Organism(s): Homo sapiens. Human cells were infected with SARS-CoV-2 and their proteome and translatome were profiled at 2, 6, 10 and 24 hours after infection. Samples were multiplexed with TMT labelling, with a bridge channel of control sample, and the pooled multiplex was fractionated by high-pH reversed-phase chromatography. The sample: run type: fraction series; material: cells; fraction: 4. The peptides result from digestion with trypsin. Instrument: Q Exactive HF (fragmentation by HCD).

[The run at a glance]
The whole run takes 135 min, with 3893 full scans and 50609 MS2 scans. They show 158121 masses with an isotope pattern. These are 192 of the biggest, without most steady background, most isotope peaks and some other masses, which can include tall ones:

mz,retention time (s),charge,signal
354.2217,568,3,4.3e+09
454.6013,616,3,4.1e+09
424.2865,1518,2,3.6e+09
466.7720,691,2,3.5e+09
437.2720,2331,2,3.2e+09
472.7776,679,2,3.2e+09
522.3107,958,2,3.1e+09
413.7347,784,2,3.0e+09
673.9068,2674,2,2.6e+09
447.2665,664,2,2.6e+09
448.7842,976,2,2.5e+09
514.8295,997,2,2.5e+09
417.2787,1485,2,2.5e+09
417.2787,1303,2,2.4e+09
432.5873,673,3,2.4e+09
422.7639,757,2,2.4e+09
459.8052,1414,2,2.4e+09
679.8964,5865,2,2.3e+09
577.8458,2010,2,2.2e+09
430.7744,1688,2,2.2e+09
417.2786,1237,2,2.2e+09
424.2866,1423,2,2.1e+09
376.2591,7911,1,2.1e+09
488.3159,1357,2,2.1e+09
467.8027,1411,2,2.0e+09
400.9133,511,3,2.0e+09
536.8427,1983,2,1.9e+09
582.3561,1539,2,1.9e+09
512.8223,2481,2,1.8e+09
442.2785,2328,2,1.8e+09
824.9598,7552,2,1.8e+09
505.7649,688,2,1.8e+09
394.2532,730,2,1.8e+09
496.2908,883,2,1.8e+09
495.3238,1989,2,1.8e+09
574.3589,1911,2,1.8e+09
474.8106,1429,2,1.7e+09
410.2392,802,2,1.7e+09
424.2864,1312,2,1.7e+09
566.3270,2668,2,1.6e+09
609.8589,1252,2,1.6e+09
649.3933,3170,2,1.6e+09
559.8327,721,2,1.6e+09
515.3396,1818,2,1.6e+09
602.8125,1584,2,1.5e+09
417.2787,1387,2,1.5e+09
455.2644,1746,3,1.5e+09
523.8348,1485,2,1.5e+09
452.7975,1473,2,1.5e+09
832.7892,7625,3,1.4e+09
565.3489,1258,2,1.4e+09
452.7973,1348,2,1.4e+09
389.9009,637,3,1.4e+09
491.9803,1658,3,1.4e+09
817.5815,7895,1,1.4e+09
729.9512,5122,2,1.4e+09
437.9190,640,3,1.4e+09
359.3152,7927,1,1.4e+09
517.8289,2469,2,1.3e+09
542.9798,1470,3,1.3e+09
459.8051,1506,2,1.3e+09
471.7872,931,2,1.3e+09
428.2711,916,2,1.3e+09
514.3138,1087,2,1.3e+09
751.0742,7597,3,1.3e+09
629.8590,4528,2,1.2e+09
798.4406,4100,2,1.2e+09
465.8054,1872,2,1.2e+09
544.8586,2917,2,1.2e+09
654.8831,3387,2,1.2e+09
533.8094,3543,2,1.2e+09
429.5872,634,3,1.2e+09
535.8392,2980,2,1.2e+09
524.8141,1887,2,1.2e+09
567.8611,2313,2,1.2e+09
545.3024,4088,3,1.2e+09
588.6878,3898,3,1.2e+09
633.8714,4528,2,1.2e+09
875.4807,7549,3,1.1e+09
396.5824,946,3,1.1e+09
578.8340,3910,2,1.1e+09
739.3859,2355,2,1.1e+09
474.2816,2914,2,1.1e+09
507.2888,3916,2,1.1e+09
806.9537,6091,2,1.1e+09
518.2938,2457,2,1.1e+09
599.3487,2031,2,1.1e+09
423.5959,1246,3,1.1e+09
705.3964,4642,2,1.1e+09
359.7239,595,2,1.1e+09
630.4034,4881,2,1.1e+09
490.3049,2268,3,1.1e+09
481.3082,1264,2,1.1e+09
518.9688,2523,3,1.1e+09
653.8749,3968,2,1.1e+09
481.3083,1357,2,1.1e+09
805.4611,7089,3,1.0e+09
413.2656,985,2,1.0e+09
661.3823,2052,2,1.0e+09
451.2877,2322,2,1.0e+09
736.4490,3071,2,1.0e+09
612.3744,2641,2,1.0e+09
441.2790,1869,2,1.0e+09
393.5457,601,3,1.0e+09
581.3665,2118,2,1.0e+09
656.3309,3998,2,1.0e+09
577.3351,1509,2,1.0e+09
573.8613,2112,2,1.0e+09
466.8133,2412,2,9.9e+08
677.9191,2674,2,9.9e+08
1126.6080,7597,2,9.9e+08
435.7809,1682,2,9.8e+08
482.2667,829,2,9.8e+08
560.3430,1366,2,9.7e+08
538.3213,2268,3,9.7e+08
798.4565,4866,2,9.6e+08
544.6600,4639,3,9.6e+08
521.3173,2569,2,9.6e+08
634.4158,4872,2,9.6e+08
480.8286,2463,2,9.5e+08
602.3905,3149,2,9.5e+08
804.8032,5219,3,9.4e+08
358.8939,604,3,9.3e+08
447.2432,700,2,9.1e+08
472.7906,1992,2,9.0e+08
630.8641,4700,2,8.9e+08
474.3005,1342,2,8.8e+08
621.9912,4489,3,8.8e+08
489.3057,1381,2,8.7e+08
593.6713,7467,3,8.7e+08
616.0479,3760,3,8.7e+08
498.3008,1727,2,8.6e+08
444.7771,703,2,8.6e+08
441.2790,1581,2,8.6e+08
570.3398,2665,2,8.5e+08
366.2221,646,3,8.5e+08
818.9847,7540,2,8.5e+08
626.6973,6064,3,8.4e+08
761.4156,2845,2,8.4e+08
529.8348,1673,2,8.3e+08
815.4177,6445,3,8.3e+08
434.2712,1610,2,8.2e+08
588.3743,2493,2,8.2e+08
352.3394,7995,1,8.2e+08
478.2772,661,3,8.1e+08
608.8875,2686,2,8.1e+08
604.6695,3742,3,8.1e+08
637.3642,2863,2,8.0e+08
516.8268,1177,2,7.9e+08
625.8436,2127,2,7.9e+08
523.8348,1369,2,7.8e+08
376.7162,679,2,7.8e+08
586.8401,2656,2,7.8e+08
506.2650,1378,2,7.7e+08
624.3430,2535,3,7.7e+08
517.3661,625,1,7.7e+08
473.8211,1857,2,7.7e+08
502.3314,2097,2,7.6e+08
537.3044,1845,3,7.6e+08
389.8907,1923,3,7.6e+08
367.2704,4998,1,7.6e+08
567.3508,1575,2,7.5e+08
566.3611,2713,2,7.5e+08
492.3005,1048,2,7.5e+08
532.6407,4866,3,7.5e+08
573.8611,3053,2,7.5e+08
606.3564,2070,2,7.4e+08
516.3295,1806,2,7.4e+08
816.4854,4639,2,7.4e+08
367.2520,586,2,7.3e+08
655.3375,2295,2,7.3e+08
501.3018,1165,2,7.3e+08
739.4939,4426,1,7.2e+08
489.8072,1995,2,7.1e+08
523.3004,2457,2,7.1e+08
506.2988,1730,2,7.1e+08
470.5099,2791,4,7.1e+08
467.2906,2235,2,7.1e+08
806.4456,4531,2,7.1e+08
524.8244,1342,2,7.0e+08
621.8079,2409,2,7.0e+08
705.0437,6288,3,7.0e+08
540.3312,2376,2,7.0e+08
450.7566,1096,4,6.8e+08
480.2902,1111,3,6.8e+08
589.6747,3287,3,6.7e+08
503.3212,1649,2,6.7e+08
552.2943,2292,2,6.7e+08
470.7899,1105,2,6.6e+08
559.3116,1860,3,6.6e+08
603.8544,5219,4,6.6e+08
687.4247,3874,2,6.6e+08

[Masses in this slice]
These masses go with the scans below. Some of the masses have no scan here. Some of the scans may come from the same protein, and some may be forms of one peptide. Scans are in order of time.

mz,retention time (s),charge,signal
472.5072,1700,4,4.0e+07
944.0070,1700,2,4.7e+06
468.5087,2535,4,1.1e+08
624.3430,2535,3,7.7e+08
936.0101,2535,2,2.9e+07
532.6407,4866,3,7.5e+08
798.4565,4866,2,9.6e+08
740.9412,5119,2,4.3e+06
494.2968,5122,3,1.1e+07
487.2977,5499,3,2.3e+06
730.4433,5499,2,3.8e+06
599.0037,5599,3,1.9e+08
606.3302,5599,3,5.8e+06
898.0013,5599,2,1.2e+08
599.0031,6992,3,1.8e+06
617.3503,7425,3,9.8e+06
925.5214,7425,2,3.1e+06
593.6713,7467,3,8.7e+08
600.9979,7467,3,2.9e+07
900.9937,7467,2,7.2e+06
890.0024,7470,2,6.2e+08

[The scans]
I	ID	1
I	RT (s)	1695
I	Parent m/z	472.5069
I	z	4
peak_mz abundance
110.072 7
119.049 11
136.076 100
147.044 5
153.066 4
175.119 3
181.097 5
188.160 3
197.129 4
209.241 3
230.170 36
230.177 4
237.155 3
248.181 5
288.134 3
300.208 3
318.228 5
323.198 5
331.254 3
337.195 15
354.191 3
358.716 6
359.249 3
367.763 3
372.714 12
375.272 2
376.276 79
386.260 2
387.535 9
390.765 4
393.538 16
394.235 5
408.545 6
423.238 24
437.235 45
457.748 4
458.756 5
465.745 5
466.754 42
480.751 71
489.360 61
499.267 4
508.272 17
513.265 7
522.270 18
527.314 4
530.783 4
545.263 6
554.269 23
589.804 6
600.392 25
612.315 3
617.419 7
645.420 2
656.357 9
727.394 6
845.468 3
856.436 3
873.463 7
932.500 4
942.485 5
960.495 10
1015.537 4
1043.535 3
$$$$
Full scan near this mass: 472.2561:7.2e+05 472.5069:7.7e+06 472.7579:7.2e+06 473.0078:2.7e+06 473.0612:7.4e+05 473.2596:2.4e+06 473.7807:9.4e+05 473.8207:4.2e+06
Call: [TMT6plex]-SRAEAESM[Oxidation]YQIK[TMT6plex]
Confidence in the match: almost certain, 99%
From: Keratin, type II cytoskeletal 8 (KRT8, P05787) (or a close relative)
Assigned peaks:
  136.08 imm Y
  376.28 y1
  480.75 b7 2+
  489.36 y2
  437.24 b6 2+
  230.17 intact tag
  600.39 y3-NH3
  554.27 b8 2+
  337.20 b4 2+
  372.71 b5 2+
  960.50 b7
  656.36 b4-NH3
  873.46 b6
  617.42 y3
  727.39 b5-NH3
  545.26 b8-H2O 2+
  942.49 b7-H2O
  932.50 a7
  499.27 y6-NH3 2+
  527.31 b3-NH3
  237.16 b2 2+
  1043.54 b8-CH4SO
  856.44 b6-NH3
  845.47 a6
  359.25 y1-NH3

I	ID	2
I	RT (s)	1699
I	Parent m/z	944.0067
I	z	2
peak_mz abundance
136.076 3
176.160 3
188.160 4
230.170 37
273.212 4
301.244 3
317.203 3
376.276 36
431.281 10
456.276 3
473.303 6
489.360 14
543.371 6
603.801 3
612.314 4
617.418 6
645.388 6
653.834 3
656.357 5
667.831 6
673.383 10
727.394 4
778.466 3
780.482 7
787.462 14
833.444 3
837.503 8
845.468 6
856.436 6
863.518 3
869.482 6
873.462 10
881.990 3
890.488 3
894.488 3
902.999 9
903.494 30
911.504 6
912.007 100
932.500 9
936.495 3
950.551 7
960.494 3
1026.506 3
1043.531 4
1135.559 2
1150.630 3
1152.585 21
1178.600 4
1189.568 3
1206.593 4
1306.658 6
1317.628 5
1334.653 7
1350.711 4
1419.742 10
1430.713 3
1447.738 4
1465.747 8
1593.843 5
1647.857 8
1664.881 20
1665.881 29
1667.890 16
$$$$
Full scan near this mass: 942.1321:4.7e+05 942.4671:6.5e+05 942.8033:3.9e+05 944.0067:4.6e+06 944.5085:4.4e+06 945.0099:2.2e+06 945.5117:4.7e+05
Same neutral mass as scan 1, at another charge and at about the same time. Recurring here: that scan's b6, b7, y1, y2 and y3.
Call: [TMT6plex]-SRAEAESM[Oxidation]YQIK[TMT6plex]
Confidence in the match: almost certain, 99%
From: Keratin, type II cytoskeletal 8 (KRT8, P05787) (or a close relative)
Assigned peaks:
  912.01 parent-CH4SO 2+
  230.17 intact tag
  376.28 y1
  489.36 y2
  873.46 b6
  673.38 b4
  932.50 a7
  1334.65 b10-CH4SO
  950.55 y6-CH4SO
  780.48 y4
  856.44 b6-NH3
  845.47 a6
  473.30 b2
  617.42 y3
  645.39 a4
  656.36 b4-NH3
  1350.71 y10-CH4SO
  1206.59 b9-CH4SO
  727.39 b5-NH3
  1447.74 b11-CH4SO
  1043.53 b8-CH4SO
  317.20 b1
  1150.63 y8-CH4SO
  456.28 b2-NH3
  960.49 b7
  863.52 y5-CH4SO
  136.08 imm Y

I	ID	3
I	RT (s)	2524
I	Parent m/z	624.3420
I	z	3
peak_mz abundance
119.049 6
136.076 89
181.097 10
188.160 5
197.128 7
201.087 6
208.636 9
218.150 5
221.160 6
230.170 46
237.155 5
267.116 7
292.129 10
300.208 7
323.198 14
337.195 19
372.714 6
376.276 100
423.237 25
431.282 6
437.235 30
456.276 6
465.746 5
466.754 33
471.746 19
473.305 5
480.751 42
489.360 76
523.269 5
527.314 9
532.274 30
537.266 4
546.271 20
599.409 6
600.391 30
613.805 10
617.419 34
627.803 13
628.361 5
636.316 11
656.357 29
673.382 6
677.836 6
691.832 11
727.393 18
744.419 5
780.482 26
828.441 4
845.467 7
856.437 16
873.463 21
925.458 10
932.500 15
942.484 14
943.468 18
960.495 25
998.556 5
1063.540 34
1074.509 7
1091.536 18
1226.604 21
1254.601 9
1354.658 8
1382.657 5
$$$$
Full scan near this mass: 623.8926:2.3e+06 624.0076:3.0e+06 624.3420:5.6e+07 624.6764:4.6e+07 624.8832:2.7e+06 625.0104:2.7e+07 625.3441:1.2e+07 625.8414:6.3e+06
Compared with scan 1, the neutral mass is about 15.99 Da lighter. Recurring here: scan 1's b5 2+, b6, b6 2+, b7, b7 2+, y1, y2 and y3. Shifted by that mass, divided by the ion's charge: scan 1's b8 2+ to 546.27.
Call: [TMT6plex]-SRAEAESMYQIK[TMT6plex]
Confidence in the match: almost certain, 99%
From: Keratin, type II cytoskeletal 8 (KRT8, P05787) (or a close relative)
Assigned peaks:
  376.28 y1
  136.08 imm Y
  489.36 y2
  230.17 intact tag
  480.75 b7 2+
  1063.54 a8
  617.42 y3
  600.39 y3-NH3
  437.24 b6 2+
  656.36 b4-NH3
  780.48 y4
  960.50 b7
  873.46 b6
  1226.60 a9
  546.27 b8 2+
  337.20 b4 2+
  471.75 b7-H2O 2+
  727.39 b5-NH3
  943.47 b7-NH3
  1091.54 b8
  856.44 b6-NH3
  932.50 a7
  942.48 b7-H2O
  627.80 b9 2+
  691.83 b10 2+
  292.13 int(YQ)
  527.31 b3-NH3
  1254.60 b9
  1354.66 a10
  1074.51 b8-NH3
  845.47 a6
  456.28 b2-NH3
  372.71 b5 2+
  673.38 b4
  201.09 int(AE)
  599.41 y3-H2O
  473.31 b2
  744.42 b5
  237.16 b2 2+
  998.56 y6
  1382.66 b10
  537.27 b8-H2O 2+

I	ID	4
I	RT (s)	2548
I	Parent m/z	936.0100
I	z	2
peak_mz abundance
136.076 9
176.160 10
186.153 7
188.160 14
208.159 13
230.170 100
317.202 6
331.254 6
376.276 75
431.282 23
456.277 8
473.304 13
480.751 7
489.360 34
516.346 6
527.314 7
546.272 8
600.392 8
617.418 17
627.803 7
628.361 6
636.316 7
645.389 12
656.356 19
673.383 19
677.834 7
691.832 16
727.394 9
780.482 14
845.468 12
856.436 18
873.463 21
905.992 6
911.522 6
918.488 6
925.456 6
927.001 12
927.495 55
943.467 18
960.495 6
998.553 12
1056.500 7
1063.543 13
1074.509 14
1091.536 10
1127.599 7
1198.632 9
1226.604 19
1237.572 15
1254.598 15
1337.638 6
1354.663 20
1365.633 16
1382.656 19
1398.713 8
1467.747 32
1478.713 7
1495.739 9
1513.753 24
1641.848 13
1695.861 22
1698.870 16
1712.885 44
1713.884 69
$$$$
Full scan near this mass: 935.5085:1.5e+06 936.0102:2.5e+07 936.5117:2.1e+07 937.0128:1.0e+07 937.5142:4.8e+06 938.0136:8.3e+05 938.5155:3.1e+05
The same neutral mass as scan 3, in a different charge state and at about the same time. Shared peaks include that scan's b9 2+, b10, b10 2+, y1, y2, y3, y4 and y6.
Call: [TMT6plex]-SRAEAESMYQIK[TMT6plex]
Confidence in the match: almost certain, 99%
From: Keratin, type II cytoskeletal 8 (KRT8, P05787) (or a close relative)
Assigned peaks:
  230.17 intact tag
  376.28 y1
  927.50 parent-NH3 2+
  489.36 y2
  1467.75 a11
  873.46 b6
  1354.66 a10
  673.38 b4
  656.36 b4-NH3
  1226.60 a9
  1382.66 b10
  856.44 b6-NH3
  943.47 b7-NH3
  617.42 y3
  1365.63 b10-NH3
  691.83 b10 2+
  1237.57 b9-NH3
  1254.60 b9
  780.48 y4
  1074.51 b8-NH3
  473.30 b2
  1063.54 a8
  927.00 parent-H2O 2+
  998.55 y6
  845.47 a6
  645.39 a4
  1091.54 b8
  136.08 imm Y
  727.39 b5-NH3
  1198.63 y8
  1495.74 b11
  1398.71 y10
  546.27 b8 2+
  456.28 b2-NH3
  600.39 y3-NH3
  627.80 b9 2+
  527.31 b3-NH3
  1478.71 b11-NH3
  1127.60 y7
  480.75 b7 2+
  911.52 y5
  516.35 a3
  960.50 b7
  317.20 b1

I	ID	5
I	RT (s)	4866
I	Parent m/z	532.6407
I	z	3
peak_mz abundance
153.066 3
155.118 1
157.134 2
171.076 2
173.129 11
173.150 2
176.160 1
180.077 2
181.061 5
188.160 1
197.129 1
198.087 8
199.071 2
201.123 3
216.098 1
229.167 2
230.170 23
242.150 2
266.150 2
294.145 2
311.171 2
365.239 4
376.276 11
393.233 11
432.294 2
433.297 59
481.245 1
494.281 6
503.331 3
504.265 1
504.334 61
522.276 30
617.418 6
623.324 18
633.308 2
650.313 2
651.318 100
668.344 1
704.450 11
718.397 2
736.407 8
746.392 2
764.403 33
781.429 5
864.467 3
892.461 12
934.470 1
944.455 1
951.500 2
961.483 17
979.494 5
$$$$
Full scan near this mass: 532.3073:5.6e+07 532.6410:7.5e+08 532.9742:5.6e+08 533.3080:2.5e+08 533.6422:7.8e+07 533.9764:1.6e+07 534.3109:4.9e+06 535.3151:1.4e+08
Call: [TMT6plex]-YEELQSLAGK[TMT6plex]
Confidence in the match: almost certain, 99%
From: Keratin, type II cytoskeletal 8 (KRT8, P05787) (or a close relative)
Assigned peaks:
  651.32 b3
  504.33 y3
  433.30 y2
  764.40 b4
  522.28 b2
  230.17 intact tag
  623.32 a3
  961.48 b6-H2O
  892.46 b5
  173.13 int(SL-CO)
  704.45 y5
  393.23 b1
  376.28 y1
  736.41 a4
  198.09 int(QS-H2O)
  617.42 y4
  494.28 a2
  979.49 b6
  365.24 a1
  201.12 int(SL)
  864.47 a5
  746.39 b4-H2O
  633.31 b3-H2O
  951.50 a6
  242.15 int(LQ)
  216.10 int(QS)
  504.27 b2-H2O

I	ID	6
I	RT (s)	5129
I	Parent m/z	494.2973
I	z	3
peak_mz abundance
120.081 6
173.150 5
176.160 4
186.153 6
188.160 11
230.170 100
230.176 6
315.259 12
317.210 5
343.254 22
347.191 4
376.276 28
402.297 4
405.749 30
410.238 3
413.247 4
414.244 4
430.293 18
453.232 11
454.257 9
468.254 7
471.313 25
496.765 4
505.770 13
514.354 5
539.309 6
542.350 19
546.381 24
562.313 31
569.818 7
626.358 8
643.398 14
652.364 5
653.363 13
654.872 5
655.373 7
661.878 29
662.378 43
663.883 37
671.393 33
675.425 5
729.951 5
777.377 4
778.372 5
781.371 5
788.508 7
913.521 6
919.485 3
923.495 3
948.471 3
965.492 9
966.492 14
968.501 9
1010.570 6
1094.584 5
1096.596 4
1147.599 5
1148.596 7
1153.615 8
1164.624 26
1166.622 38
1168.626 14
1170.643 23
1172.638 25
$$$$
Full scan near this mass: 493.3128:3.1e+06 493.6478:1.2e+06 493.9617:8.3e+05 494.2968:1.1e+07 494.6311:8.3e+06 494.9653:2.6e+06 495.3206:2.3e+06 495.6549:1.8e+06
Call: [TMT6plex]-LQAEIEGLK[TMT6plex] with a sodium ion in place of a proton (+21.982 Da); the site is not settled
Confidence in the match: highly likely, 90%
From: Keratin, type II cytoskeletal 8 (KRT8, P05787) (or a close relative)
Assigned peaks:
  230.17 intact tag
  671.39 b4
  405.75 y5 2+
  376.28 y1
  471.31 b2
  546.38 y3
  343.25 b1
  542.35 b3
  643.40 a4
  315.26 a1
  569.82 y8 2+
  1010.57 y7
  514.35 a3

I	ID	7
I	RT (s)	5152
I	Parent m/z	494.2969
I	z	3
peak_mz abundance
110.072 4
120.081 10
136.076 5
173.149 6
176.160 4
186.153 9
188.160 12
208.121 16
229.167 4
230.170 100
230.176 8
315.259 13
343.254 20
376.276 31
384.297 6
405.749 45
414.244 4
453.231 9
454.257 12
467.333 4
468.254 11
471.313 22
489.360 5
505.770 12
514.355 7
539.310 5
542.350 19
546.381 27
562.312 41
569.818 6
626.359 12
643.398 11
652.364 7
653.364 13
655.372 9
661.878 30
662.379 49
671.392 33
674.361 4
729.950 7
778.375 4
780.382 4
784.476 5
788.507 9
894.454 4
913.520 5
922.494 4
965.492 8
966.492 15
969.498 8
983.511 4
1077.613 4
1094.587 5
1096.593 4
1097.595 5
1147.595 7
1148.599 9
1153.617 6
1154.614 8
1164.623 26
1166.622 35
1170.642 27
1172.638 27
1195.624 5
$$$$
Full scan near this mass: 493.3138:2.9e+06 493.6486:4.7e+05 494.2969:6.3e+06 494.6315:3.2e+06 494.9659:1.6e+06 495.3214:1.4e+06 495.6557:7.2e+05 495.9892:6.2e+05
The same precursor as scan 6 and at about the same time. Recurring here: scan 6's b1, b2, b3, b4, y1, y3, y5 2+ and y8 2+.
Call: [TMT6plex]-LQAEIEGLK[TMT6plex], carrying a sodium ion in place of a proton (+21.982 Da) at an undetermined site
Confidence in the match: highly likely, 90%
From: Keratin, type II cytoskeletal 8 (KRT8, P05787) (or a close relative)
Assigned peaks:
  230.17 intact tag
  405.75 y5 2+
  671.39 b4
  376.28 y1
  546.38 y3
  471.31 b2
  343.25 b1
  542.35 b3
  315.26 a1
  643.40 a4
  514.36 a3
  569.82 y8 2+
  784.48 b5
  489.36 y2

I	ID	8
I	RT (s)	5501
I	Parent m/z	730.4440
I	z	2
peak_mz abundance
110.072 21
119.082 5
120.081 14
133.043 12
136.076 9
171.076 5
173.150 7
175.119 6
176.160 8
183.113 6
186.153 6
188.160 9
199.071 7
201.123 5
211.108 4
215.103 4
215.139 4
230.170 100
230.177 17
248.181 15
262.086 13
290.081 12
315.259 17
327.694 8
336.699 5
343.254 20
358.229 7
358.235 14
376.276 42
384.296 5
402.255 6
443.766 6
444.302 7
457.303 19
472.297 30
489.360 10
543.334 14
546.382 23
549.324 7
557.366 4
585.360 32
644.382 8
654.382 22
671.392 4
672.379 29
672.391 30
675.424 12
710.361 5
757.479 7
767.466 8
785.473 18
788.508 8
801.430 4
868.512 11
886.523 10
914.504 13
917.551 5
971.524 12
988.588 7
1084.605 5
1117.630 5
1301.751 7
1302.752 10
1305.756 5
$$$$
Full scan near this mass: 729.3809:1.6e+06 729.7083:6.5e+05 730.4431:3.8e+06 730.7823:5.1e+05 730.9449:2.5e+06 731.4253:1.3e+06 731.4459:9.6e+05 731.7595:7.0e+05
Compared with scan 7, this peptide measures about 21.00 Da lighter. Shared peaks include scan 7's b1, y1, y2 and y3.
Call: [TMT6plex]-LQ[Deamidated]AEIEGLK[TMT6plex]
Confidence in the match: almost certain, 99%
From: Keratin, type II cytoskeletal 8 (KRT8, P05787) (or a close relative)
Assigned peaks:
  230.17 intact tag
  376.28 y1
  472.30 b2
  672.38 b4
  546.38 y3
  343.25 b1
  315.26 a1
  543.33 b3
  914.50 b6
  675.42 y4
  971.52 b7
  489.36 y2
  644.38 a4
  788.51 y5
  444.30 a2
  988.59 y7
  1117.63 y8
  917.55 y6
  1084.61 b8

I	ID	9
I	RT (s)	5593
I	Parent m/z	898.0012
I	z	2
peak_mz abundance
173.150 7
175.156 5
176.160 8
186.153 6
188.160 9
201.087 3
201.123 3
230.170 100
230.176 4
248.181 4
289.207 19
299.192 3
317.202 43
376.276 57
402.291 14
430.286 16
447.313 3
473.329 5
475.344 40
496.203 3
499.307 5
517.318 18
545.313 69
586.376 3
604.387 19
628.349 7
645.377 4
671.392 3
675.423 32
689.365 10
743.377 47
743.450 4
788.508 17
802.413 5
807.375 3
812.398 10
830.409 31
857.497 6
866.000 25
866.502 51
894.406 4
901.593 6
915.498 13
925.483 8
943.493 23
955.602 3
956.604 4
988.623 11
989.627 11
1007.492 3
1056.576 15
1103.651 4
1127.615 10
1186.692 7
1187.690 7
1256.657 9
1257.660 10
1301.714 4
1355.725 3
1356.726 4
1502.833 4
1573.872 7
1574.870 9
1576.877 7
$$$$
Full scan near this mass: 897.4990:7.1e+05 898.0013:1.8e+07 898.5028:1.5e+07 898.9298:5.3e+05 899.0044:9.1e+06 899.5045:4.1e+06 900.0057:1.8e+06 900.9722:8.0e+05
Call: [TMT6plex]-SLDM[Oxidation]DSIIAEVK[TMT6plex]
Confidence in the match: almost certain, 99%
From: Keratin, type II cytoskeletal 8 (KRT8, P05787) (or a close relative)
Assigned peaks:
  230.17 intact tag
  545.31 b3
  376.28 y1
  866.50 parent-CH4SO 2+ iso1
  743.38 b5-CH4SO
  317.20 b1
  475.34 y2
  675.42 y4
  830.41 b6-CH4SO
  866.00 parent-CH4SO 2+
  943.49 b7-CH4SO
  604.39 y3
  289.21 a1
  517.32 a3
  788.51 y5
  430.29 b2
  1056.58 b8-CH4SO
  402.29 a2
  989.63 y7 iso1
  988.62 y7
  1257.66 b10-CH4SO iso1
  1127.62 b9-CH4SO
  1256.66 b10-CH4SO
  1187.69 y9-CH4SO iso1
  628.35 b4-CH4SO
  1186.69 y9-CH4SO
  901.59 y6
  894.41 b6
  1103.65 y8
  1301.71 y10-CH4SO
  1356.73 b11-CH4SO iso1
  586.38 y3-H2O
  807.38 b5
  1355.73 b11-CH4SO
  1007.49 b7
  201.12 int(SI)
  201.09 int(AE)

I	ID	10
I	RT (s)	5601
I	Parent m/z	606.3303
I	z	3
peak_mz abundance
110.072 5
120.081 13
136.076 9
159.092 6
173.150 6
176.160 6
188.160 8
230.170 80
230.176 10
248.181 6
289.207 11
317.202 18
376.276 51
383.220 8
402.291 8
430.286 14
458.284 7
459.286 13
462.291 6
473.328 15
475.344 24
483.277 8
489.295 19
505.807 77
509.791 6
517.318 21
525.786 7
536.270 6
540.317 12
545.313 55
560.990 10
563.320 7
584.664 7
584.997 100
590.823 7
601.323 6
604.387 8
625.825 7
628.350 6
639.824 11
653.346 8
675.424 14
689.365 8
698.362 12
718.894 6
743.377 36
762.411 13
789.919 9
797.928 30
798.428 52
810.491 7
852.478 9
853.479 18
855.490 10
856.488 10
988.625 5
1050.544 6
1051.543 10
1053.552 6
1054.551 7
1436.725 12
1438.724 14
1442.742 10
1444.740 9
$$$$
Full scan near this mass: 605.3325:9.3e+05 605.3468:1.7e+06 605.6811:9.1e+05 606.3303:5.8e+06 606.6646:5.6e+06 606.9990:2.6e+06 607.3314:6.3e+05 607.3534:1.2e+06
Call: unidentified

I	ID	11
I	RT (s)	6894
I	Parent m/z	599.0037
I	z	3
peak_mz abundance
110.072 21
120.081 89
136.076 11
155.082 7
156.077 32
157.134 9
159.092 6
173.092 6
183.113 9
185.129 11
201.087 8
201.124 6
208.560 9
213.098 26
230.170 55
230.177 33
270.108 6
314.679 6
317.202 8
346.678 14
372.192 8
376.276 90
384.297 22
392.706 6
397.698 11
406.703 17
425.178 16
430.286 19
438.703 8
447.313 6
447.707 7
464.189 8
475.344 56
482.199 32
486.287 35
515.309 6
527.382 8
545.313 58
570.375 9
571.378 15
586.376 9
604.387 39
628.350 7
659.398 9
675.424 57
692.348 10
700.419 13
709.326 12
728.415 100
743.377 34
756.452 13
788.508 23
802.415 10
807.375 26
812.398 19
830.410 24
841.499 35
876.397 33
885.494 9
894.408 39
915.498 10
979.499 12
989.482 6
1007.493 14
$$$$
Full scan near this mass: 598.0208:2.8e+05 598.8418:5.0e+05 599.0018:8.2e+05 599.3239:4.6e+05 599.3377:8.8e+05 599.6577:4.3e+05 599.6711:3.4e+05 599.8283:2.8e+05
The same neutral mass as scan 9, in a different charge state, but 22 min later. Shared peaks include scan 9's b5, b6, b7, y1, y2, y3, y4 and y5.
Call: [TMT6plex]-SLDM[Oxidation]DSIIAEVK[TMT6plex]
Confidence in the match: almost certain, 99%
From: Keratin, type II cytoskeletal 8 (KRT8, P05787) (or a close relative)
Assigned peaks:
  376.28 y1
  545.31 b3
  675.42 y4
  475.34 y2
  230.17 intact tag
  604.39 y3
  894.41 b6
  743.38 b5-CH4SO
  876.40 b6-H2O
  807.38 b5
  830.41 b6-CH4SO
  788.51 y5
  430.29 b2
  1007.49 b7
  979.50 a7
  692.35 b4
  586.38 y3-H2O
  317.20 b1
  628.35 b4-CH4SO
  989.48 b7-H2O

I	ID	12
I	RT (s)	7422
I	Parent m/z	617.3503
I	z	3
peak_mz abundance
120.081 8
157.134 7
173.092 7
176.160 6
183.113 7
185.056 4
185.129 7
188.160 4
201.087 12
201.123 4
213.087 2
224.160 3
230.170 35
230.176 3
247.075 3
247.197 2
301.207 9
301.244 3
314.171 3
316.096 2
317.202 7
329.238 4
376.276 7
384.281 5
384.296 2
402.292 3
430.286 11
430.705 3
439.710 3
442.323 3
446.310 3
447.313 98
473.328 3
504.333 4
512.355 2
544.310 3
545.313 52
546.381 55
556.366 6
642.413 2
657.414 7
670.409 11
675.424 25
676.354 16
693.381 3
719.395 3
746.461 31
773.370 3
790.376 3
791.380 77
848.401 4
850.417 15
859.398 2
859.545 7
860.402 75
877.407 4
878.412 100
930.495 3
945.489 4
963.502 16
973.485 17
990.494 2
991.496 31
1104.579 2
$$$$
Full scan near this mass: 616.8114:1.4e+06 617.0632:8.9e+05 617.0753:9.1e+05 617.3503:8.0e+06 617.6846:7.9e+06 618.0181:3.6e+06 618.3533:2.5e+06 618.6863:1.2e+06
Relative to scan 11, the neutral mass is about 55.04 Da heavier. The peaks in common include that scan's b1, b2 and b3.
Call: [TMT6plex]-SLDMDSIIAEVK[TMT6plex]A
Confidence in the match: almost certain, 99%
From: Keratin, type II cytoskeletal 8 (KRT8, P05787) (or a close relative)
Assigned peaks:
  878.41 b6
  447.31 y2
  791.38 b5
  860.40 b6-H2O
  546.38 y3
  545.31 b3
  230.17 intact tag
  746.46 y5
  991.50 b7
  675.42 y4
  973.49 b7-H2O
  676.35 b4
  963.50 a7
  850.42 a6
  201.09 int(AE)
  430.29 b2
  157.13 int(IA-CO)
  317.20 b1
  185.13 int(IA)
  657.41 y4-H2O
  173.09 int(AE-CO)
  183.11 int(SI-H2O)
  859.55 y6
  201.12 int(SI)
  402.29 a2
  224.16 y2 2+
  314.17 int(IAE)
  773.37 b5-H2O
  247.08 int(DM)
  1104.58 b8

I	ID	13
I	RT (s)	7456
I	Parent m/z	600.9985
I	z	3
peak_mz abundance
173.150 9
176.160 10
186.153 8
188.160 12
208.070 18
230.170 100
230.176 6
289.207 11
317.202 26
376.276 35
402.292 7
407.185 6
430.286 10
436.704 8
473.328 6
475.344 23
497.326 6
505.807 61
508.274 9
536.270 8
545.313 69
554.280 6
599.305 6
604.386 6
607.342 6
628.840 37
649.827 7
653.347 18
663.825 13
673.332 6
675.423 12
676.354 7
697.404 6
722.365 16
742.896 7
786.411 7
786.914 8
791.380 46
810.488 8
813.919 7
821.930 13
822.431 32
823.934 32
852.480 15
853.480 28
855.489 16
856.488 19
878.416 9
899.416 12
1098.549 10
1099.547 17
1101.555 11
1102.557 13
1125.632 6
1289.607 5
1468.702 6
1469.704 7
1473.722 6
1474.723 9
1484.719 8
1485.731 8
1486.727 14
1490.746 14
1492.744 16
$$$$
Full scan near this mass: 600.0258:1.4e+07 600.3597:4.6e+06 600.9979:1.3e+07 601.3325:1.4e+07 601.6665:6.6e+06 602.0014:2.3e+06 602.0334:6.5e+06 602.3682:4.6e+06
Relative to scan 11, this peptide measures about 5.98 Da heavier. The peaks in common include that scan's b1, b2, b3, y1 and y2.
Call: [TMT6plex]-SLDMDSIIAEVK[TMT6plex] plus a sodium ion in place of a proton (+21.982 Da), site not determined
Confidence in the match: highly likely, 90%
From: Keratin, type II cytoskeletal 8 (KRT8, P05787) (or a close relative)
Assigned peaks:
  230.17 intact tag
  545.31 b3
  505.81 y7 2+
  791.38 b5
  628.84 y9 2+
  376.28 y1
  317.20 b1
  475.34 y2
  289.21 a1
  430.29 b2
  878.42 b6
  810.49 y5
  676.35 b4
  402.29 a2
  742.90 y11 2+
  697.40 y4
  1125.63 y8

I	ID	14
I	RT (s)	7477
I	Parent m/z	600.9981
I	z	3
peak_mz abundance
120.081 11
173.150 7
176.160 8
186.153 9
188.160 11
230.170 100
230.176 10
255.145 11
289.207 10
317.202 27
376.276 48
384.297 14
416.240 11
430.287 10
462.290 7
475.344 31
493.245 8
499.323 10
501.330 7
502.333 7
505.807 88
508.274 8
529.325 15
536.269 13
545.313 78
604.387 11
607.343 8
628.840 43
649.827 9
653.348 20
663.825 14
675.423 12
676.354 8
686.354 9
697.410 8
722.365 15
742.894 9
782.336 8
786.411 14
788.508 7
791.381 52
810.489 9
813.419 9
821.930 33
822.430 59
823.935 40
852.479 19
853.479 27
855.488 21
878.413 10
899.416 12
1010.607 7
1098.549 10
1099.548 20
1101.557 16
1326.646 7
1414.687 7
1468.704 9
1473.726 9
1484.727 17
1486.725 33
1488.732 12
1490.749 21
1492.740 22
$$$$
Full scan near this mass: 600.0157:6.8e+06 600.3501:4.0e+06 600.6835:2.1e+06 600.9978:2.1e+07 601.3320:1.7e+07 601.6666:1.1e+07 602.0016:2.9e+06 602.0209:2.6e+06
Call: none found

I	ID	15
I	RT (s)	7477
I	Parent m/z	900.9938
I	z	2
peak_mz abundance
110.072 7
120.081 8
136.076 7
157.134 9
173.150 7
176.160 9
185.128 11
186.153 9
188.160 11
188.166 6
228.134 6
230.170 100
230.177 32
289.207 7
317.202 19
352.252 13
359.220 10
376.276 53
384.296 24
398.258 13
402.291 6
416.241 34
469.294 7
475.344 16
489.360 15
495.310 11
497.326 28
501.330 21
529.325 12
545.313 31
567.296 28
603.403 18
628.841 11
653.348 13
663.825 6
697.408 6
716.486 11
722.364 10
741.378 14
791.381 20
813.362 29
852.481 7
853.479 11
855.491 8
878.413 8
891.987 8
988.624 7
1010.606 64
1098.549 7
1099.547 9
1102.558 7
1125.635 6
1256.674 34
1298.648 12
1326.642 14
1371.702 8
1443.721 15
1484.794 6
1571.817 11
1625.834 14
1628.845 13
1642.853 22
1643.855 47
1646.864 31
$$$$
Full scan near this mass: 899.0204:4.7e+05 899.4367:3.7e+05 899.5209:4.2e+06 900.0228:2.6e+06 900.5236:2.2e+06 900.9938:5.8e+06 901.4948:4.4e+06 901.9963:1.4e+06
The same neutral mass as scan 13, at another charge and at about the same time. The peaks in common include scan 13's b3, b5, b6, y1, y2, y4, y8 and y9 2+.
Call: [TMT6plex]-SLDMDSIIAEVK[TMT6plex], carrying a sodium ion in place of a proton (+21.982 Da) at an undetermined site
Confidence in the match: highly likely, 90%
From: Keratin, type II cytoskeletal 8 (KRT8, P05787) (or a close relative)
Assigned peaks:
  230.17 intact tag
  1010.61 y7
  376.28 y1
  1256.67 y9
  545.31 b3
  791.38 b5
  317.20 b1
  475.34 y2
  1326.64 b10
  1298.65 a10
  628.84 y9 2+
  891.99 parent-H2O 2+
  878.41 b6
  1371.70 y10
  289.21 a1
  697.41 y4
  1484.79 y11
  402.29 a2
  1125.64 y8

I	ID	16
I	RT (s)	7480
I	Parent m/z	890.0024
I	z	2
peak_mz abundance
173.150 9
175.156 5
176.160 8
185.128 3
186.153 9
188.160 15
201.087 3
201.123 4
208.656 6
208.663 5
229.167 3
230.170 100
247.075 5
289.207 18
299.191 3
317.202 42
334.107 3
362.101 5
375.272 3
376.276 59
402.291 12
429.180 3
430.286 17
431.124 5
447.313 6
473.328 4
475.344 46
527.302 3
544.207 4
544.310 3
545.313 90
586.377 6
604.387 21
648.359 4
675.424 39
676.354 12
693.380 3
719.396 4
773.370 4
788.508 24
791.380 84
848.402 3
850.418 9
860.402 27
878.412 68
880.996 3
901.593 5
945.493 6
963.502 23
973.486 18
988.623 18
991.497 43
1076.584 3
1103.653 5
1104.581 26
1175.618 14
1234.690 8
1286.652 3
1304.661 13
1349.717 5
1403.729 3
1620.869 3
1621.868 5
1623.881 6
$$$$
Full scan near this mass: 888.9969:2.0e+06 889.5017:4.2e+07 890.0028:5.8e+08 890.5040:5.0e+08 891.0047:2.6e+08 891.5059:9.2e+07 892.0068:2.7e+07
Against scan 9, the neutral mass is about 16.00 Da lighter. Shared peaks include scan 9's y1, y2, y3, y4, y5, y6, y7 and y8. Moved by the same mass: that scan's b5 to 791.38, b6 to 878.41, b7 to 991.50.
Call: [TMT6plex]-SLDMDSIIAEVK[TMT6plex]
Confidence in the match: almost certain, 99%
From: Keratin, type II cytoskeletal 8 (KRT8, P05787) (or a close relative)
Assigned peaks:
  230.17 intact tag
  545.31 b3
  791.38 b5
  878.41 b6
  376.28 y1
  475.34 y2
  991.50 b7
  317.20 b1
  675.42 y4
  860.40 b6-H2O
  1104.58 b8
  788.51 y5
  963.50 a7
  604.39 y3
  973.49 b7-H2O
  988.62 y7
  289.21 a1
  430.29 b2
  1175.62 b9
  1304.66 b10
  402.29 a2
  676.35 b4
  850.42 a6
  1234.69 y9
  586.38 y3-H2O
  901.59 y6
  247.08 int(DM)
  1349.72 y10
  362.10 int(DMD)
  1103.65 y8
  648.36 a4
  201.12 int(SI)
  773.37 b5-H2O
  881.00 parent-H2O 2+
  185.13 int(IA)
  1403.73 b11
  334.11 int(MDS)
  1076.58 a8
  1286.65 b10-H2O
  527.30 b3-H2O
  201.09 int(AE)

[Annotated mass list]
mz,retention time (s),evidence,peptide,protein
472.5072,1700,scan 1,[TMT6plex]-SRAEAESM[Oxidation]YQIK[TMT6plex],KRT8 (or a close relative)
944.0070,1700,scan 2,[TMT6plex]-SRAEAESM[Oxidation]YQIK[TMT6plex],KRT8 (or a close relative)
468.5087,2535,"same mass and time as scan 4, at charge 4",[TMT6plex]-SRAEAESMYQIK[TMT6plex],KRT8 (or a close relative)
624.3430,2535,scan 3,[TMT6plex]-SRAEAESMYQIK[TMT6plex],KRT8 (or a close relative)
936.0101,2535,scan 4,[TMT6plex]-SRAEAESMYQIK[TMT6plex],KRT8 (or a close relative)
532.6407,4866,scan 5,[TMT6plex]-YEELQSLAGK[TMT6plex],KRT8 (or a close relative)
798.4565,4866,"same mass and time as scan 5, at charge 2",[TMT6plex]-YEELQSLAGK[TMT6plex],KRT8 (or a close relative)
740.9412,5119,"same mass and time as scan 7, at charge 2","[TMT6plex]-LQAEIEGLK[TMT6plex] plus a sodium ion in place of a proton (+21.982 Da), site not determined",KRT8 (or a close relative)
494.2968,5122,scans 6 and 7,[TMT6plex]-LQAEIEGLK[TMT6plex] + a sodium ion in place of a proton (+21.982 Da) (site open),KRT8 (or a close relative)
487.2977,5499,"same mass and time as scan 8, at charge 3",[TMT6plex]-LQ[Deamidated]AEIEGLK[TMT6plex],KRT8 (or a close relative)
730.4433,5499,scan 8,[TMT6plex]-LQ[Deamidated]AEIEGLK[TMT6plex],KRT8 (or a close relative)
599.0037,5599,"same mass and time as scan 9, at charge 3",[TMT6plex]-SLDM[Oxidation]DSIIAEVK[TMT6plex],KRT8 (or a close relative)
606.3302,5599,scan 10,unlabelled,-
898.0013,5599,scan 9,[TMT6plex]-SLDM[Oxidation]DSIIAEVK[TMT6plex],KRT8 (or a close relative)
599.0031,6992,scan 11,[TMT6plex]-SLDM[Oxidation]DSIIAEVK[TMT6plex],KRT8 (or a close relative)
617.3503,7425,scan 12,[TMT6plex]-SLDMDSIIAEVK[TMT6plex]A,KRT8 (or a close relative)
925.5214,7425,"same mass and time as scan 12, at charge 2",[TMT6plex]-SLDMDSIIAEVK[TMT6plex]A,KRT8 (or a close relative)
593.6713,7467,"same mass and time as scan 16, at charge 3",[TMT6plex]-SLDMDSIIAEVK[TMT6plex],KRT8 (or a close relative)
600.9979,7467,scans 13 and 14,"[TMT6plex]-SLDMDSIIAEVK[TMT6plex] and a sodium ion in place of a proton (+21.982 Da), position not fixed by the fragments",KRT8 (or a close relative)
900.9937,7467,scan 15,"[TMT6plex]-SLDMDSIIAEVK[TMT6plex], carrying a sodium ion in place of a proton (+21.982 Da) at an undetermined site",KRT8 (or a close relative)
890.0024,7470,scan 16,[TMT6plex]-SLDMDSIIAEVK[TMT6plex],KRT8 (or a close relative)

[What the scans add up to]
- Scans 1, 2, 3, 4, 5, 6, 7, 8, 9, 11, 12, 13, 15 and 16: 5 peptides of Keratin, type II cytoskeletal 8 (KRT8, P05787). These scans cover residues 253-265, 274-295 and 317-325 of its 483 residues.